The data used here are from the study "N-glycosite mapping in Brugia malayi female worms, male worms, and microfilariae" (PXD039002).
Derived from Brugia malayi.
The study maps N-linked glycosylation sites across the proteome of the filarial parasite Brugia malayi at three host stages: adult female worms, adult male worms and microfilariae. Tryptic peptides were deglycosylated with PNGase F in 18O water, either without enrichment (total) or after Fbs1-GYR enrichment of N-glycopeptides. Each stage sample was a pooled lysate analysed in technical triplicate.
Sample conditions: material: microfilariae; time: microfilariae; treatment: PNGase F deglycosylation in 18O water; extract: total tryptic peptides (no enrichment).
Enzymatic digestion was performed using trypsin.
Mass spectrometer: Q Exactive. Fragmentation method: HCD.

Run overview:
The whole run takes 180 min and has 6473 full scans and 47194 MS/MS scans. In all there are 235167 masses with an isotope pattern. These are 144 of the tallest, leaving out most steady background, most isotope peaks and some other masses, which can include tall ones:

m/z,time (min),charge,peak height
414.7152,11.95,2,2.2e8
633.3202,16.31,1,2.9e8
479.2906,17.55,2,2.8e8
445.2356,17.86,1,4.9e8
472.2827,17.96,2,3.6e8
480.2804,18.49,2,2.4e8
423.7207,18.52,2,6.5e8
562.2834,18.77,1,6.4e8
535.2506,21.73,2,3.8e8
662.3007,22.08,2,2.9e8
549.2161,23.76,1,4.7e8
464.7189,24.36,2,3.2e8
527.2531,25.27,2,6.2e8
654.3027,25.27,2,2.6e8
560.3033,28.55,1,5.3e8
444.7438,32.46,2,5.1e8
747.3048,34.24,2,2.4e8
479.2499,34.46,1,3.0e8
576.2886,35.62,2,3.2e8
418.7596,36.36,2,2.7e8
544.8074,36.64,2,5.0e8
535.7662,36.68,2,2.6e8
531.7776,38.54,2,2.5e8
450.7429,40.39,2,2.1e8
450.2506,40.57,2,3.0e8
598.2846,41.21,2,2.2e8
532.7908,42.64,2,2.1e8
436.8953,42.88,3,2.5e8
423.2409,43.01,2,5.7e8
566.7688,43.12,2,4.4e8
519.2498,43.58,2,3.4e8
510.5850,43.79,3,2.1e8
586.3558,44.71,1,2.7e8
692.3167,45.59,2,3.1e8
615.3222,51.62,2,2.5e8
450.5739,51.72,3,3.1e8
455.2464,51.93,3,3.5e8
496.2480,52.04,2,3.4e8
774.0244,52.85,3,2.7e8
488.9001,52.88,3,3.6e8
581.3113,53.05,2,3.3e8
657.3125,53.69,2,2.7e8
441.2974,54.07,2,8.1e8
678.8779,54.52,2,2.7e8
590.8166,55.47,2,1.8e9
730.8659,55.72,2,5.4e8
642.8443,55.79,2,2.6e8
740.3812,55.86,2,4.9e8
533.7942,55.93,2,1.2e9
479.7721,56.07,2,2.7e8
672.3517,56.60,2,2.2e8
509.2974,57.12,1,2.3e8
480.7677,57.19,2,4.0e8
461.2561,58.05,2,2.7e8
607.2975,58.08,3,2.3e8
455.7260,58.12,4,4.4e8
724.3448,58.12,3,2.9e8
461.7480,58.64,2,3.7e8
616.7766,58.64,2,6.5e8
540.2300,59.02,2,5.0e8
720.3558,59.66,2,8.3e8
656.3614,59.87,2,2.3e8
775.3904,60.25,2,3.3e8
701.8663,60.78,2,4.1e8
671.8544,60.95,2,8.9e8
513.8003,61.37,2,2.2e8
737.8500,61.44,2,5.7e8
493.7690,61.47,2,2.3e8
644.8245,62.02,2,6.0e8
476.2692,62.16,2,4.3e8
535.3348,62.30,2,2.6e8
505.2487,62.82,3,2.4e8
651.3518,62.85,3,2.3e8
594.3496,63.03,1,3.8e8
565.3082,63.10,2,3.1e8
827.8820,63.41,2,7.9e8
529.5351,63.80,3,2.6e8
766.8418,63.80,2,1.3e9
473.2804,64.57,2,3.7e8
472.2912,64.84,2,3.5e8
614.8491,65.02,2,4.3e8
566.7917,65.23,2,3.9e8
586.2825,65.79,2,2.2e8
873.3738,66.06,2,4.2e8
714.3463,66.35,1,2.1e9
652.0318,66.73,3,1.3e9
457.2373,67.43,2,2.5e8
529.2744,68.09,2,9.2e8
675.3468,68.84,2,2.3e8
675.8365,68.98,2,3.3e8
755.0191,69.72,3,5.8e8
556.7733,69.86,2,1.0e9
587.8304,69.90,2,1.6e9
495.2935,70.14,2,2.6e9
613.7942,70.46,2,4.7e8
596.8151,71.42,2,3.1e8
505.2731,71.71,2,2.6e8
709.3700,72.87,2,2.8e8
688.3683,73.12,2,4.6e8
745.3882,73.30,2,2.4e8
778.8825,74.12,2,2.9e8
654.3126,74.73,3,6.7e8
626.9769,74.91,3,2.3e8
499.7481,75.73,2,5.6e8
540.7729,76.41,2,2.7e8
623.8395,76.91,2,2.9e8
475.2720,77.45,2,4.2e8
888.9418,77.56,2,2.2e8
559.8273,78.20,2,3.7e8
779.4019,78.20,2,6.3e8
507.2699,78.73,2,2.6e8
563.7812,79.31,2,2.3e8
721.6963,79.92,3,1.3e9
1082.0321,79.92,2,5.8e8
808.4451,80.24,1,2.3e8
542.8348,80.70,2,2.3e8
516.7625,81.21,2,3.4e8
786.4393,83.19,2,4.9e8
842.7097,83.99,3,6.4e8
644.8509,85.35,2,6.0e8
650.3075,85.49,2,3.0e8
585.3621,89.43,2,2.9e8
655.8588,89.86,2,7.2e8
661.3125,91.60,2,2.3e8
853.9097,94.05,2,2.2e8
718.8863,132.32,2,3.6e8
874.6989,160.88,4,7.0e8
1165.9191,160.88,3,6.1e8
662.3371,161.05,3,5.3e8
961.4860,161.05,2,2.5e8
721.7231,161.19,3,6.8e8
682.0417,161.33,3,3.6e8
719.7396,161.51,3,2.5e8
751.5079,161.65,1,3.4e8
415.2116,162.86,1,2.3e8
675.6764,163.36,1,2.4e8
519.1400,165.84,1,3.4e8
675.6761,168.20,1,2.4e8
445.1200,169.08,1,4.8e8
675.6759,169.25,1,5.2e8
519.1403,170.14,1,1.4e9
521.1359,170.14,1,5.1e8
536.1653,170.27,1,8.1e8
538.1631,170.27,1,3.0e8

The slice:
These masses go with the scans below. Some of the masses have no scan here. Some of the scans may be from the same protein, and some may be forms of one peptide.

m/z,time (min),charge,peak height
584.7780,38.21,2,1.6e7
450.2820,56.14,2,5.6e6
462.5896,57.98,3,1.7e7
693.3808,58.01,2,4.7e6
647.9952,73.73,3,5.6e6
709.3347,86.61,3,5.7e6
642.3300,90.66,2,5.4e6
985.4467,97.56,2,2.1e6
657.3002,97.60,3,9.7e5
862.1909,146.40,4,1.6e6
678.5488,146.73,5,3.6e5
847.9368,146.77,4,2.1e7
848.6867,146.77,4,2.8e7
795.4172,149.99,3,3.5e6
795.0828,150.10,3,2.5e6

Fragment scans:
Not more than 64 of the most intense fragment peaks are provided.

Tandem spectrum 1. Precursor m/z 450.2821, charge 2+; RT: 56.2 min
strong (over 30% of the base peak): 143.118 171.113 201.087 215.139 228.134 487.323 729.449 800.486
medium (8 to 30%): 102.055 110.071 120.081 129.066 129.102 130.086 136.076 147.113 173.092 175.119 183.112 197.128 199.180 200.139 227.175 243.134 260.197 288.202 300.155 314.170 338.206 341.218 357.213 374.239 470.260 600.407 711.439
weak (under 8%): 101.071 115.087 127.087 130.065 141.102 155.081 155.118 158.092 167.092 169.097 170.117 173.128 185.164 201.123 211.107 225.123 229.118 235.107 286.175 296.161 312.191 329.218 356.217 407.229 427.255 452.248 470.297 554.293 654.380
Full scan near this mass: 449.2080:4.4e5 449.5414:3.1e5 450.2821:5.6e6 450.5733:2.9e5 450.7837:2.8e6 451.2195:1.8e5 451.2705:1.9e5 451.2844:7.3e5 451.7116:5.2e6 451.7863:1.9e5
Ion assignments:
147.113: y1 +K
260.197: y2 +I
374.239: y3 +N
487.323: y4 +L
600.407: y5 +I
729.449: y6 +E
800.486: y7 +A
171.113: b2 +VA
300.155: b3 +E
129.102: y1-H2O
130.086: y1-NH3
357.213: y3-NH3
470.297: y4-NH3
711.439: y6-H2O
143.118: a2
173.092: internal AE-CO
199.180: internal IL-CO
200.139: internal LN-CO
201.087: internal AE
215.139: internal EI-CO
225.123: internal EI-H2O
227.175: internal IL
228.134: internal LN
243.134: internal EI
296.161: internal AEI-H2O
314.170: internal AEI
338.206: internal EIL-H2O
341.218: internal ILN
356.217: internal EIL
427.255: internal AEIL
470.260: internal EILN
102.055: E immonium
Call: VAEILNIK
Match probability: 99%
Also possible: none found
Protein: Translin (Bm9296, A0A4E9EWK2)

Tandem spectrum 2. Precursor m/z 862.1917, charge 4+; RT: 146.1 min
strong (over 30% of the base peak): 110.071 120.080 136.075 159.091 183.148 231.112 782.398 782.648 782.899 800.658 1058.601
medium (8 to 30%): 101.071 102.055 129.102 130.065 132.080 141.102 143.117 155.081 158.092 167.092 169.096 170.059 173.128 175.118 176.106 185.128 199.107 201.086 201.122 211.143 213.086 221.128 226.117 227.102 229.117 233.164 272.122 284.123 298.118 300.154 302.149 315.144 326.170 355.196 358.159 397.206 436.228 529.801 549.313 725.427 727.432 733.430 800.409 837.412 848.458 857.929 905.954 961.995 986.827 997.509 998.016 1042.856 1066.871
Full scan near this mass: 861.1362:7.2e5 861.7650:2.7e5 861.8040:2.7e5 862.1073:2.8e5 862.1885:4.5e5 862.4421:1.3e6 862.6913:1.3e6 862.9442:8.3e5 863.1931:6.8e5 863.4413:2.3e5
Ion assignments:
175.118: y1 +R
436.228: y4 +FGG
549.313: y5 +I
733.430: y7 +AI
848.458: y8 +D
1058.601: y10 +PI
529.801: y10++
986.827: y26+++
1042.856: y28+++ +PA
782.398: y28++++
158.092: y1-NH3
231.112: b2-H2O
302.149: b3-H2O
221.128: a2
857.929: parent-NH3++++
226.117: internal PAG
284.123: internal PEG
300.154: internal IDA
326.170: internal PID
355.196: internal EKP
397.206: internal PIDA
101.071: Q immonium
102.055: E immonium
110.071: H immonium
120.080: F immonium
159.091: W immonium
782.648: y28++++ 13C
782.899: y28++++ 13C2
Call: FTAPAGQC[+57.0215]PIIH[+57.0215]PDWEKPEGVPIDAIIFGGR
Match probability: 20%
Also possible: FTAPAGQC[+57.0215]PIIHPDWEK[+57.0215]PEGVPIDAIIFGGR, 10%
Protein: Phosphoenolpyruvate carboxykinase [GTP] (Bma-pck-1, A0A8L7TCE3), if the peptide is right

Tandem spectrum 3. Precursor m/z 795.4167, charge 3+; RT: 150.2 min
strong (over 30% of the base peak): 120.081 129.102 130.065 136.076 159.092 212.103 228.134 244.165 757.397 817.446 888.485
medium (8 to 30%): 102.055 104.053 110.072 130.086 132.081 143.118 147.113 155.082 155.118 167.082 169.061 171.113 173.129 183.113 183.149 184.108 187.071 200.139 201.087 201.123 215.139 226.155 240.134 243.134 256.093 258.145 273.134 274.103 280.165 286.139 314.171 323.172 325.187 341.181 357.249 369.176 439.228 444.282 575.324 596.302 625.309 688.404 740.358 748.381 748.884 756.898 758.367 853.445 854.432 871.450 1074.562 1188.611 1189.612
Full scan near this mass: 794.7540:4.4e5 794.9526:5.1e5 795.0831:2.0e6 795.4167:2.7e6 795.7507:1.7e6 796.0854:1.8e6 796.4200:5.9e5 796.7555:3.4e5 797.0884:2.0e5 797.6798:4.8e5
Ion assignments:
147.113: y1 +K
244.165: y2 +P
357.249: y3 +L
444.282: y4 +S
575.324: y5 +M
688.404: y6 +L
817.446: y7 +E
888.485: y8 +A
1074.562: y9 +W
1188.611: y10 +N
756.898: y13++ +PNI
187.071: b2 +EG
274.103: b3 +S
758.367: b8
871.450: b9 +L
129.102: y1-H2O
130.086: y1-NH3
226.155: y2-H2O
748.381: y13-NH3++
169.061: b2-H2O
256.093: b3-H2O
369.176: b4-H2O
596.302: b6-H2O
740.358: b8-H2O
853.445: b9-H2O
854.432: b9-NH3
102.055: a1
143.118: internal GL-CO
171.113: internal GL
173.129: internal SI-CO
183.113: internal SI-H2O
184.108: internal PN-CO
200.139: internal IN-CO
201.087: internal AE
201.123: internal SI
212.103: internal PN
215.139: internal EL-CO
228.134: internal IN
240.134: internal GSI-H2O
243.134: internal EL
258.145: internal GSI
314.171: internal AEL
325.187: internal LPN
439.228: internal PNIN
625.309: internal PNINW
104.053: M immonium
159.092: W immonium
748.884: y13-NH3++ 13C
757.397: y13++ 13C
1189.612: y10 13C
Call: EGSINLSGLPNINWAELMSLPK selected as M+1
Match probability: 99%
Also possible: none found
Protein: Phosphoenolpyruvate carboxykinase [GTP] (Bma-pck-1, A0A8L7TCE3)

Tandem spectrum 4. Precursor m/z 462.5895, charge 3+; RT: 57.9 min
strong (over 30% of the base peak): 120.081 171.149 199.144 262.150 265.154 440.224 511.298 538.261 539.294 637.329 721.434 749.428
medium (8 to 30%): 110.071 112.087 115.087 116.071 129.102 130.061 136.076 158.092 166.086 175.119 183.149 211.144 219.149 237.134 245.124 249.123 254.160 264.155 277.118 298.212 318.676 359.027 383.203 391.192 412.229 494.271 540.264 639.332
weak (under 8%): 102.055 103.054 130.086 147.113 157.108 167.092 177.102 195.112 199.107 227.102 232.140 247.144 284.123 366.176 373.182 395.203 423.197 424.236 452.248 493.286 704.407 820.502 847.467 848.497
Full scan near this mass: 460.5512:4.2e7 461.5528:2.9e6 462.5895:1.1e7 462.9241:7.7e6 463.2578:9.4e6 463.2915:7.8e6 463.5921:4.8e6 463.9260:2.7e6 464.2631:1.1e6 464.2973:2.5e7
Ion assignments:
175.119: y1 +R
262.150: y2 +S
391.192: y3 +E
538.261: y4 +F
637.329: y5 +V
847.467: y7 +PL
424.236: y7++
254.160: b2 +RP
383.203: b3 +E
440.224: b4 +G
539.294: b5 +V
318.676: b6++ +P
749.428: b7 +L
848.497: b8 +V
157.108: y1-H2O
158.092: y1-NH3
245.124: y2-NH3
373.182: y3-H2O
237.134: b2-NH3
366.176: b3-NH3
423.197: b4-NH3
412.229: a4
511.298: a5
721.434: a7
820.502: a8
183.149: internal PL-CO
199.107: internal PE-CO
211.144: internal PL
219.149: internal VF-CO
227.102: internal PE
247.144: internal VF
249.123: internal FE-CO
277.118: internal FE
284.123: internal PEG
102.055: E immonium
112.087: R-NH3 immonium
120.081: F immonium
Call: RPEGVPLVFESR
Match probability: 99%
Also possible: none found
Protein: Phosphoenolpyruvate carboxykinase [GTP] (Bma-pck-1, A0A8L7TCE3)

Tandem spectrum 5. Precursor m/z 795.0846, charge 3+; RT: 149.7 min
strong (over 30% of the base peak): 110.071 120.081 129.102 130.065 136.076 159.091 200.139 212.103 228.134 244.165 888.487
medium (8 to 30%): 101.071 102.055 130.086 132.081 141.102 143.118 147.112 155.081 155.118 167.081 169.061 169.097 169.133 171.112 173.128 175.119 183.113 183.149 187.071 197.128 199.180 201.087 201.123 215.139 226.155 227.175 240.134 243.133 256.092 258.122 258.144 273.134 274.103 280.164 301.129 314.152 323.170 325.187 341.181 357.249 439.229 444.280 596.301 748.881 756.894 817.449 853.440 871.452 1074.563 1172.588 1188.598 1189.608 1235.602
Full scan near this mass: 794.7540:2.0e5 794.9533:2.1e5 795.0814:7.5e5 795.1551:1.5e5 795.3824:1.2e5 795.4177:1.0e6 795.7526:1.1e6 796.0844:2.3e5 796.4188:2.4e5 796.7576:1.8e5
Ion assignments:
147.112: y1 +K
244.165: y2 +P
357.249: y3 +L
444.280: y4 +S
817.449: y7 +ELM
888.487: y8 +A
1074.563: y9 +W
1188.598: y10 +N
756.894: y13++ +PNI
187.071: b2 +EG
274.103: b3 +S
871.452: b9
129.102: y1-H2O
130.086: y1-NH3
226.155: y2-H2O
169.061: b2-H2O
256.092: b3-H2O
596.301: b6-H2O
853.440: b9-H2O
102.055: a1
240.134: internal GSI-H2O
258.144: internal GSI
325.187: internal LPN
439.229: internal PNIN
159.091: W immonium
1189.608: y10 13C
Call: EGSINLSGLPNINWAELMSLPK
Match probability: 99%
Also possible: none found
Protein: Phosphoenolpyruvate carboxykinase [GTP] (Bma-pck-1, A0A8L7TCE3)

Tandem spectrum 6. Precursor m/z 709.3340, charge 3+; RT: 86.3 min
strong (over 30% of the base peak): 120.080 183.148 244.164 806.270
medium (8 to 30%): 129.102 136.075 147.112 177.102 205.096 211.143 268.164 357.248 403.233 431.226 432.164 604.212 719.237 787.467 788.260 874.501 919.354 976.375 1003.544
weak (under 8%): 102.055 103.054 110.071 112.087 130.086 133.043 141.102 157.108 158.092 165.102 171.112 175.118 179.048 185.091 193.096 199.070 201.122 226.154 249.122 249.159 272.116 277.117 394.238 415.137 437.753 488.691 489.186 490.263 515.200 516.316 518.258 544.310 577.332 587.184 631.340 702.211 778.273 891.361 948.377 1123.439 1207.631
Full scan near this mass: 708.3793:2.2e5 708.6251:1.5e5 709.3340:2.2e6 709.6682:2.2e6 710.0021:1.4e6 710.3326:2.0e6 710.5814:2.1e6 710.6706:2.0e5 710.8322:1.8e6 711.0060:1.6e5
Ion assignments:
147.112: y1 +K
244.164: y2 +P
357.248: y3 +I
577.332: y5 +GY
787.467: y7 +PI
394.238: y7++
874.501: y8 +S
437.753: y8++
1003.544: y9 +E
1207.631: y11 +GF
432.164: b3 +RC[+57.0215]D
489.186: b4 +G
604.212: b5 +D
719.237: b6 +D
806.270: b7 +S
919.354: b8 +I
976.375: b9 +G
488.691: b9++
1123.439: b10 +F
129.102: y1-H2O
130.086: y1-NH3
226.154: y2-H2O
415.137: b3-NH3
587.184: b5-NH3
702.211: b6-NH3
788.260: b7-H2O
778.273: a7
891.361: a8
948.377: a9
171.112: internal IG
177.102: internal GF-CO
183.148: internal PI-CO
185.091: internal SP
201.122: internal SI
205.096: internal GF
211.143: internal PI
249.122: internal FE-CO
268.164: internal PIG
277.117: internal FE
431.226: internal PIGY
544.310: internal PIGYI
102.055: E immonium
112.087: R-NH3 immonium
120.080: F immonium
133.043: C(cam) immonium
136.075: Y immonium
Call: RC[+57.0215]DGDDSIGFESPIGYIPK
Match probability: 99%
Also possible: none found
Protein: Phosphoenolpyruvate carboxykinase [GTP] (Bma-pck-1, A0A8L7TCE3)

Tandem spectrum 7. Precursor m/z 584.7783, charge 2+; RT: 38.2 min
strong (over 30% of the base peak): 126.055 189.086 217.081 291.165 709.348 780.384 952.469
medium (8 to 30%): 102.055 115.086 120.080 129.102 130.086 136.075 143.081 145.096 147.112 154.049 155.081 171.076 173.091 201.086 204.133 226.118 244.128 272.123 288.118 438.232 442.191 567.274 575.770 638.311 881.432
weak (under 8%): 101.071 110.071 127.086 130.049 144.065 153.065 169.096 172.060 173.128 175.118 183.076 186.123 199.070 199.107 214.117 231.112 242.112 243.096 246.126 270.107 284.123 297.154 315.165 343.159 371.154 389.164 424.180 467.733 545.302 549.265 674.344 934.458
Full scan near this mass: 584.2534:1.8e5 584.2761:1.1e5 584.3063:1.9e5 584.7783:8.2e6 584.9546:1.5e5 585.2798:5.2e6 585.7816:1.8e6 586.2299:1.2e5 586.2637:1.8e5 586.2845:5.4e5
Ion assignments:
147.112: y1 +K
204.133: y2 +G
291.165: y3 +S
438.232: y4 +F
567.274: y5 +E
638.311: y6 +A
709.348: y7 +A
780.384: y8 +A
881.432: y9 +T
952.469: y10 +A
217.081: b2 +SE
288.118: b3 +A
389.164: b4 +T
129.102: y1-H2O
130.086: y1-NH3
186.123: y2-H2O
549.265: y5-H2O
934.458: y10-H2O
467.733: y10-H2O++
199.070: b2-H2O
270.107: b3-H2O
371.154: b4-H2O
442.191: b5-H2O
189.086: a2
575.770: parent-H2O++
115.086: internal AA-CO
143.081: internal AA
145.096: internal AT-CO
155.081: internal AT-H2O
173.091: internal AT
183.076: internal EA-H2O
201.086: internal EA
214.117: internal AAA
226.118: internal ATA-H2O
244.128: internal ATA
272.123: internal AAE
315.165: internal ATAA
343.159: internal AAAE
102.055: E immonium
120.080: F immonium
Call: SEATAAAEFSGK
Match probability: 99%
Also possible: none found
Protein: Phosphoenolpyruvate carboxykinase [GTP] (Bma-pck-1, A0A8L7TCE3)

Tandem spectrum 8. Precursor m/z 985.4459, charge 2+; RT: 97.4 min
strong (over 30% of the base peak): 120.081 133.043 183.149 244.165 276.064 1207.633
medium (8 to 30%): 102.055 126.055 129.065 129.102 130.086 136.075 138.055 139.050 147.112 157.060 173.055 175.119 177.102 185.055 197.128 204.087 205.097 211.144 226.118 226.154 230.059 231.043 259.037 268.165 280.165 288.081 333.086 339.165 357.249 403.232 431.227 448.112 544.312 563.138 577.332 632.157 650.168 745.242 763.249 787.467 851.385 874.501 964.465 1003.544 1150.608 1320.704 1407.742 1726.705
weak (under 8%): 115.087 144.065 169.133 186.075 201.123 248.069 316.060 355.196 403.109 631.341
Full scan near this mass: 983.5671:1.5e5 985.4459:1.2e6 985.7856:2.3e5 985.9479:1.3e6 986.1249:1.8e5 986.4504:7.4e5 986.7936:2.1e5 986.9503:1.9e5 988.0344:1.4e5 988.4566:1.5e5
Against scan 6, the neutral mass is about 156.10 Da lighter. Recurring here: scan 6's y1, y2, y3, y5, y7, y8, y9 and y11. Shifted by that mass: that scan's b3 to 276.064 (b2 here), b4 to 333.086 (b3 here), b5 to 448.112 (b4 here), b6 to 563.138 (b5 here), b7 to 650.168 (b6 here).
Ion assignments:
147.112: y1 +K
244.165: y2 +P
357.249: y3 +I
577.332: y5 +GY
787.467: y7 +PI
874.501: y8 +S
1003.544: y9 +E
1150.608: y10 +F
1207.633: y11 +G
1320.704: y12 +I
1407.742: y13 +S
276.064: b2 +C[+57.0215]D
333.086: b3 +G
448.112: b4 +D
563.138: b5 +D
650.168: b6 +S
763.249: b7 +I
1726.705: b16
129.102: y1-H2O
130.086: y1-NH3
226.154: y2-H2O
632.157: b6-H2O
745.242: b7-H2O
133.043: a1
248.069: a2
173.055: internal DG
177.102: internal GF-CO
183.149: internal PI-CO
201.123: internal SI
205.097: internal GF
211.144: internal PI
268.165: internal PIG
288.081: internal DGD
355.196: internal SPIG
403.109: internal DGDD
431.227: internal PIGY
544.312: internal PIGYI
102.055: E immonium
120.081: F immonium
136.075: Y immonium
Call: C[+57.0215]DGDDSIGFESPIGYIPK
Match probability: 99%
Also possible: none found
Protein: Phosphoenolpyruvate carboxykinase [GTP] (Bma-pck-1, A0A8L7TCE3)

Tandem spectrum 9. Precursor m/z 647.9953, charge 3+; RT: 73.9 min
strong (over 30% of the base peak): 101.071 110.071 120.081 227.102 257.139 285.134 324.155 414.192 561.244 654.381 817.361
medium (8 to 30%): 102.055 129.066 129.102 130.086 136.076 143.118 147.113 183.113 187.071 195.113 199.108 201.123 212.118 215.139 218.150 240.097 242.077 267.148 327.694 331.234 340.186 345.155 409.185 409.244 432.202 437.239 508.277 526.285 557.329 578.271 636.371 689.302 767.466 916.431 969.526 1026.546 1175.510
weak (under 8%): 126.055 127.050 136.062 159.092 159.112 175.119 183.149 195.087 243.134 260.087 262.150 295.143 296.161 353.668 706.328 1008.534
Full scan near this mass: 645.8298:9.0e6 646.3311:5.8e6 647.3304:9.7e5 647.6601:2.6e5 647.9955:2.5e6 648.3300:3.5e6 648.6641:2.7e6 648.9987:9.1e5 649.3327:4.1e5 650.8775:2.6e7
Ion assignments:
147.113: y1 +K
218.150: y2 +A
331.234: y3 +I
557.329: y5 +PE
654.381: y6 +P
327.694: y6++
767.466: y7 +L
969.526: y9 +SD
1026.546: y10 +G
285.134: b2 +HF
432.202: b3 +F
561.244: b4 +E
689.302: b5 +Q
345.155: b5++
817.361: b6 +Q
409.185: b6++
916.431: b7 +V
1175.510: b10 +GSD
129.102: y1-H2O
130.086: y1-NH3
201.123: y2-NH3
636.371: y6-H2O
1008.534: y10-H2O
414.192: b3-H2O
257.139: a2
195.113: internal PP
199.108: internal PE-CO
215.139: internal EI-CO
227.102: internal PE
242.077: internal GSD-H2O
243.134: internal EI
260.087: internal GSD
267.148: internal FF-CO
295.143: internal FF
324.155: internal PPE
340.186: internal PEI
437.239: internal LPPE
508.277: internal PPEIA
101.071: Q immonium
102.055: E immonium
110.071: H immonium
120.081: F immonium
Call: HFFEQQVGSDLPPEIAK
Match probability: 99%
Also possible: none found
Protein: Phosphoenolpyruvate carboxykinase [GTP] (Bma-pck-1, A0A8L7TCE3)

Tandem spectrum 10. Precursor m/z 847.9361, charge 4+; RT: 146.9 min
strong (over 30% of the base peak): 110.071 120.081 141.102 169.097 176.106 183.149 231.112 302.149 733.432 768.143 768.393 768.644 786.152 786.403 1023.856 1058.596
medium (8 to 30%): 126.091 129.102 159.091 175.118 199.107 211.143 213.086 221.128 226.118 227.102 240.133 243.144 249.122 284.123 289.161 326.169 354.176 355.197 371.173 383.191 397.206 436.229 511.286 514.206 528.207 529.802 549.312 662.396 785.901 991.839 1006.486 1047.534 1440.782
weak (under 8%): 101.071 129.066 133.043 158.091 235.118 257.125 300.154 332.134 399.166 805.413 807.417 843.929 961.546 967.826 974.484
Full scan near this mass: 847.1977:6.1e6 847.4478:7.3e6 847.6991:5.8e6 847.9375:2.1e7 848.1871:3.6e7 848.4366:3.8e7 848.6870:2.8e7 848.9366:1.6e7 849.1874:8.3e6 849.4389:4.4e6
Ion assignments:
175.118: y1 +R
289.161: y3 +GG
436.229: y4 +F
549.312: y5 +I
662.396: y6 +I
733.432: y7 +A
961.546: y9 +ID
1058.596: y10 +P
529.802: y10++
1440.782: y14
967.826: y26+++
1023.856: y28+++ +PA
768.143: y28++++
1047.534: y29+++ +A
785.901: y29++++
249.122: b2 +FT
158.091: y1-NH3
231.112: b2-H2O
302.149: b3-H2O
221.128: a2
129.066: internal AG
141.102: internal AP-CO
169.097: internal AP
183.149: internal PI-CO
199.107: internal PE-CO
211.143: internal PI
213.086: internal PD
226.118: internal PAG
227.102: internal PE
235.118: internal HP
240.133: internal APA
257.125: internal AGQ
284.123: internal PEG
300.154: internal IDA
326.169: internal PID
354.176: internal PAGQ
355.197: internal EKP
371.173: internal C[+57.0215]PI
383.191: internal PEGV
397.206: internal PIDA
399.166: internal PDW
514.206: internal PAGQC[+57.0215]
528.207: internal PDWE
101.071: Q immonium
110.071: H immonium
120.081: F immonium
133.043: C(cam) immonium
159.091: W immonium
768.393: y28++++ 13C
768.644: y28++++ 13C2
786.152: y29++++ 13C
786.403: y29++++ 13C2
Call: FTAPAGQC[+57.0215]PIIHPDWEKPEGVPIDAIIFGGR
Match probability: 90%
Also possible: none found
Protein: Phosphoenolpyruvate carboxykinase [GTP] (Bma-pck-1, A0A8L7TCE3)

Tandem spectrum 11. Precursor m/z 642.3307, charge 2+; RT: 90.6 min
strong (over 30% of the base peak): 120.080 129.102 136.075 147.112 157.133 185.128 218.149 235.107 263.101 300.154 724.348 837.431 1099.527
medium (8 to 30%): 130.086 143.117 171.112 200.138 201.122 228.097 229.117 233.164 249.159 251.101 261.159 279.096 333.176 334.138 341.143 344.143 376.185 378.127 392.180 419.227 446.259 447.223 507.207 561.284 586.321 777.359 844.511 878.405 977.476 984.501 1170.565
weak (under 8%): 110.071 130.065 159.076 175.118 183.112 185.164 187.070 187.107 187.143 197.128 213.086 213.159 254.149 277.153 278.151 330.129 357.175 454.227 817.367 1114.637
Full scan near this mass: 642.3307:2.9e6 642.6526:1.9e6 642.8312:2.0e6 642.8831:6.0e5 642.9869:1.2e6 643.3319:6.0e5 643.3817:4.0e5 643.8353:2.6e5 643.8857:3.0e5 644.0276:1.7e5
Ion assignments:
147.112: y1 +K
218.149: y2 +A
333.176: y3 +D
446.259: y4 +L
561.284: y5 +D
724.348: y6 +Y
837.431: y7 +L
984.501: y8 +F
1099.527: y9 +D
1170.565: y10 +A
185.128: b2 +IA
300.154: b3 +D
447.223: b4 +F
129.102: y1-H2O
130.086: y1-NH3
200.138: y2-H2O
201.122: y2-NH3
157.133: a2
419.227: a4
159.076: internal AD-CO
187.070: internal AD
229.117: internal DL
233.164: internal FL-CO
235.107: internal DF-CO
249.159: internal LY-CO
251.101: internal YD-CO
261.159: internal FL
263.101: internal DF
277.153: internal LY
279.096: internal YD
334.138: internal ADF
344.143: internal DLD
376.185: internal DFL
392.180: internal LYD
507.207: internal YDLD
120.080: F immonium
136.075: Y immonium
Call: IADFLYDLDAK
Match probability: 99%
Also possible: none found
Protein: Translin (Bm9296, A0A4E9EWK2)

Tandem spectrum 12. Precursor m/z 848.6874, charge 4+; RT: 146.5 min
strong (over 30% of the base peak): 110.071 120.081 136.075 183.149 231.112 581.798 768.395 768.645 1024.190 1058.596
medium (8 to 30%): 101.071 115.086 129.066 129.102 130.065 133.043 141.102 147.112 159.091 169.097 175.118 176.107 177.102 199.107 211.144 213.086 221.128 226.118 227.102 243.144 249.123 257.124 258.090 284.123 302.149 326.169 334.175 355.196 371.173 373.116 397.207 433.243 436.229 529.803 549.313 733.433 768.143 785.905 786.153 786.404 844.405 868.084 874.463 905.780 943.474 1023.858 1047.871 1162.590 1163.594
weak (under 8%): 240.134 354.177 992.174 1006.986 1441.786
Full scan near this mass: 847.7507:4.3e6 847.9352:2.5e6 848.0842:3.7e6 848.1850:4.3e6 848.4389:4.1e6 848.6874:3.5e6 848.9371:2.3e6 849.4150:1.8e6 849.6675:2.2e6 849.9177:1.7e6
Ion assignments:
175.118: y1 +R
436.229: y4 +FGG
549.313: y5 +I
733.433: y7 +AI
1058.596: y10 +PID
529.803: y10++
1023.858: y28+++
768.143: y28++++
785.905: y29++++ +A
249.123: b2 +FT
231.112: b2-H2O
302.149: b3-H2O
221.128: a2
226.118: internal PAG
240.134: internal APA
257.124: internal AGQ
284.123: internal PEG
326.169: internal PID
354.177: internal PAGQ
355.196: internal EKP
371.173: internal C[+57.0215]PI
397.207: internal PIDA
101.071: Q immonium
110.071: H immonium
120.081: F immonium
133.043: C(cam) immonium
159.091: W immonium
768.395: y28++++ 13C
768.645: y28++++ 13C2
786.153: y29++++ 13C
786.404: y29++++ 13C2
1024.190: y28+++ 13C
Call: FTAPAGQC[+57.0215]PIIHPDWEKPEGVPIDAIIFGGR selected as M+3
Match probability: 60%
Also possible: none found
Protein: Phosphoenolpyruvate carboxykinase [GTP] (Bma-pck-1, A0A8L7TCE3), if the peptide is right

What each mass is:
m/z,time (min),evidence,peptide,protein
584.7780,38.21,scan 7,SEATAAAEFSGK,Bma-pck-1
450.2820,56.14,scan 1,VAEILNIK,Translin (A0A4E9EWK2)
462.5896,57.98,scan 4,RPEGVPLVFESR,Bma-pck-1
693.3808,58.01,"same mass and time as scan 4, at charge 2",RPEGVPLVFESR,Bma-pck-1
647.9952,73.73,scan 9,HFFEQQVGSDLPPEIAK,Bma-pck-1
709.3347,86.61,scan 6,RC[+57.0215]DGDDSIGFESPIGYIPK,Bma-pck-1
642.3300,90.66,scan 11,IADFLYDLDAK,Translin (A0A4E9EWK2)
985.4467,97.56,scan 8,C[+57.0215]DGDDSIGFESPIGYIPK,Bma-pck-1
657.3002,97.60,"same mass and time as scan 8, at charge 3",C[+57.0215]DGDDSIGFESPIGYIPK,Bma-pck-1
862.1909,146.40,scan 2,FTAPAGQC[+57.0215]PIIH[+57.0215]PDWEKPEGVPIDAIIFGGR (only a guess),"Bma-pck-1, if the peptide is right"
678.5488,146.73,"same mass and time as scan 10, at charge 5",FTAPAGQC[+57.0215]PIIHPDWEKPEGVPIDAIIFGGR,Bma-pck-1
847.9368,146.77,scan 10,FTAPAGQC[+57.0215]PIIHPDWEKPEGVPIDAIIFGGR,Bma-pck-1
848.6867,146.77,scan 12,FTAPAGQC[+57.0215]PIIHPDWEKPEGVPIDAIIFGGR selected as M+3 (uncertain),"Bma-pck-1, if the peptide is right"
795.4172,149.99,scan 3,EGSINLSGLPNINWAELMSLPK selected as M+1,Bma-pck-1
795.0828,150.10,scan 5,EGSINLSGLPNINWAELMSLPK,Bma-pck-1

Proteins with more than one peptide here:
- Scans 1 and 11: 2 peptides of Translin (Bm9296, A0A4E9EWK2). These scans cover residues 128-135 and 204-214 of its 262 residues.
- Scans 3, 4, 5, 6, 7, 8, 9 and 10: 7 peptides of Phosphoenolpyruvate carboxykinase [GTP] (Bma-pck-1, A0A8L7TCE3). These scans cover residues 425-467, 481-492, 561-601 and 613-629 of its 642 residues. Scans 2 and 12 may belong here too.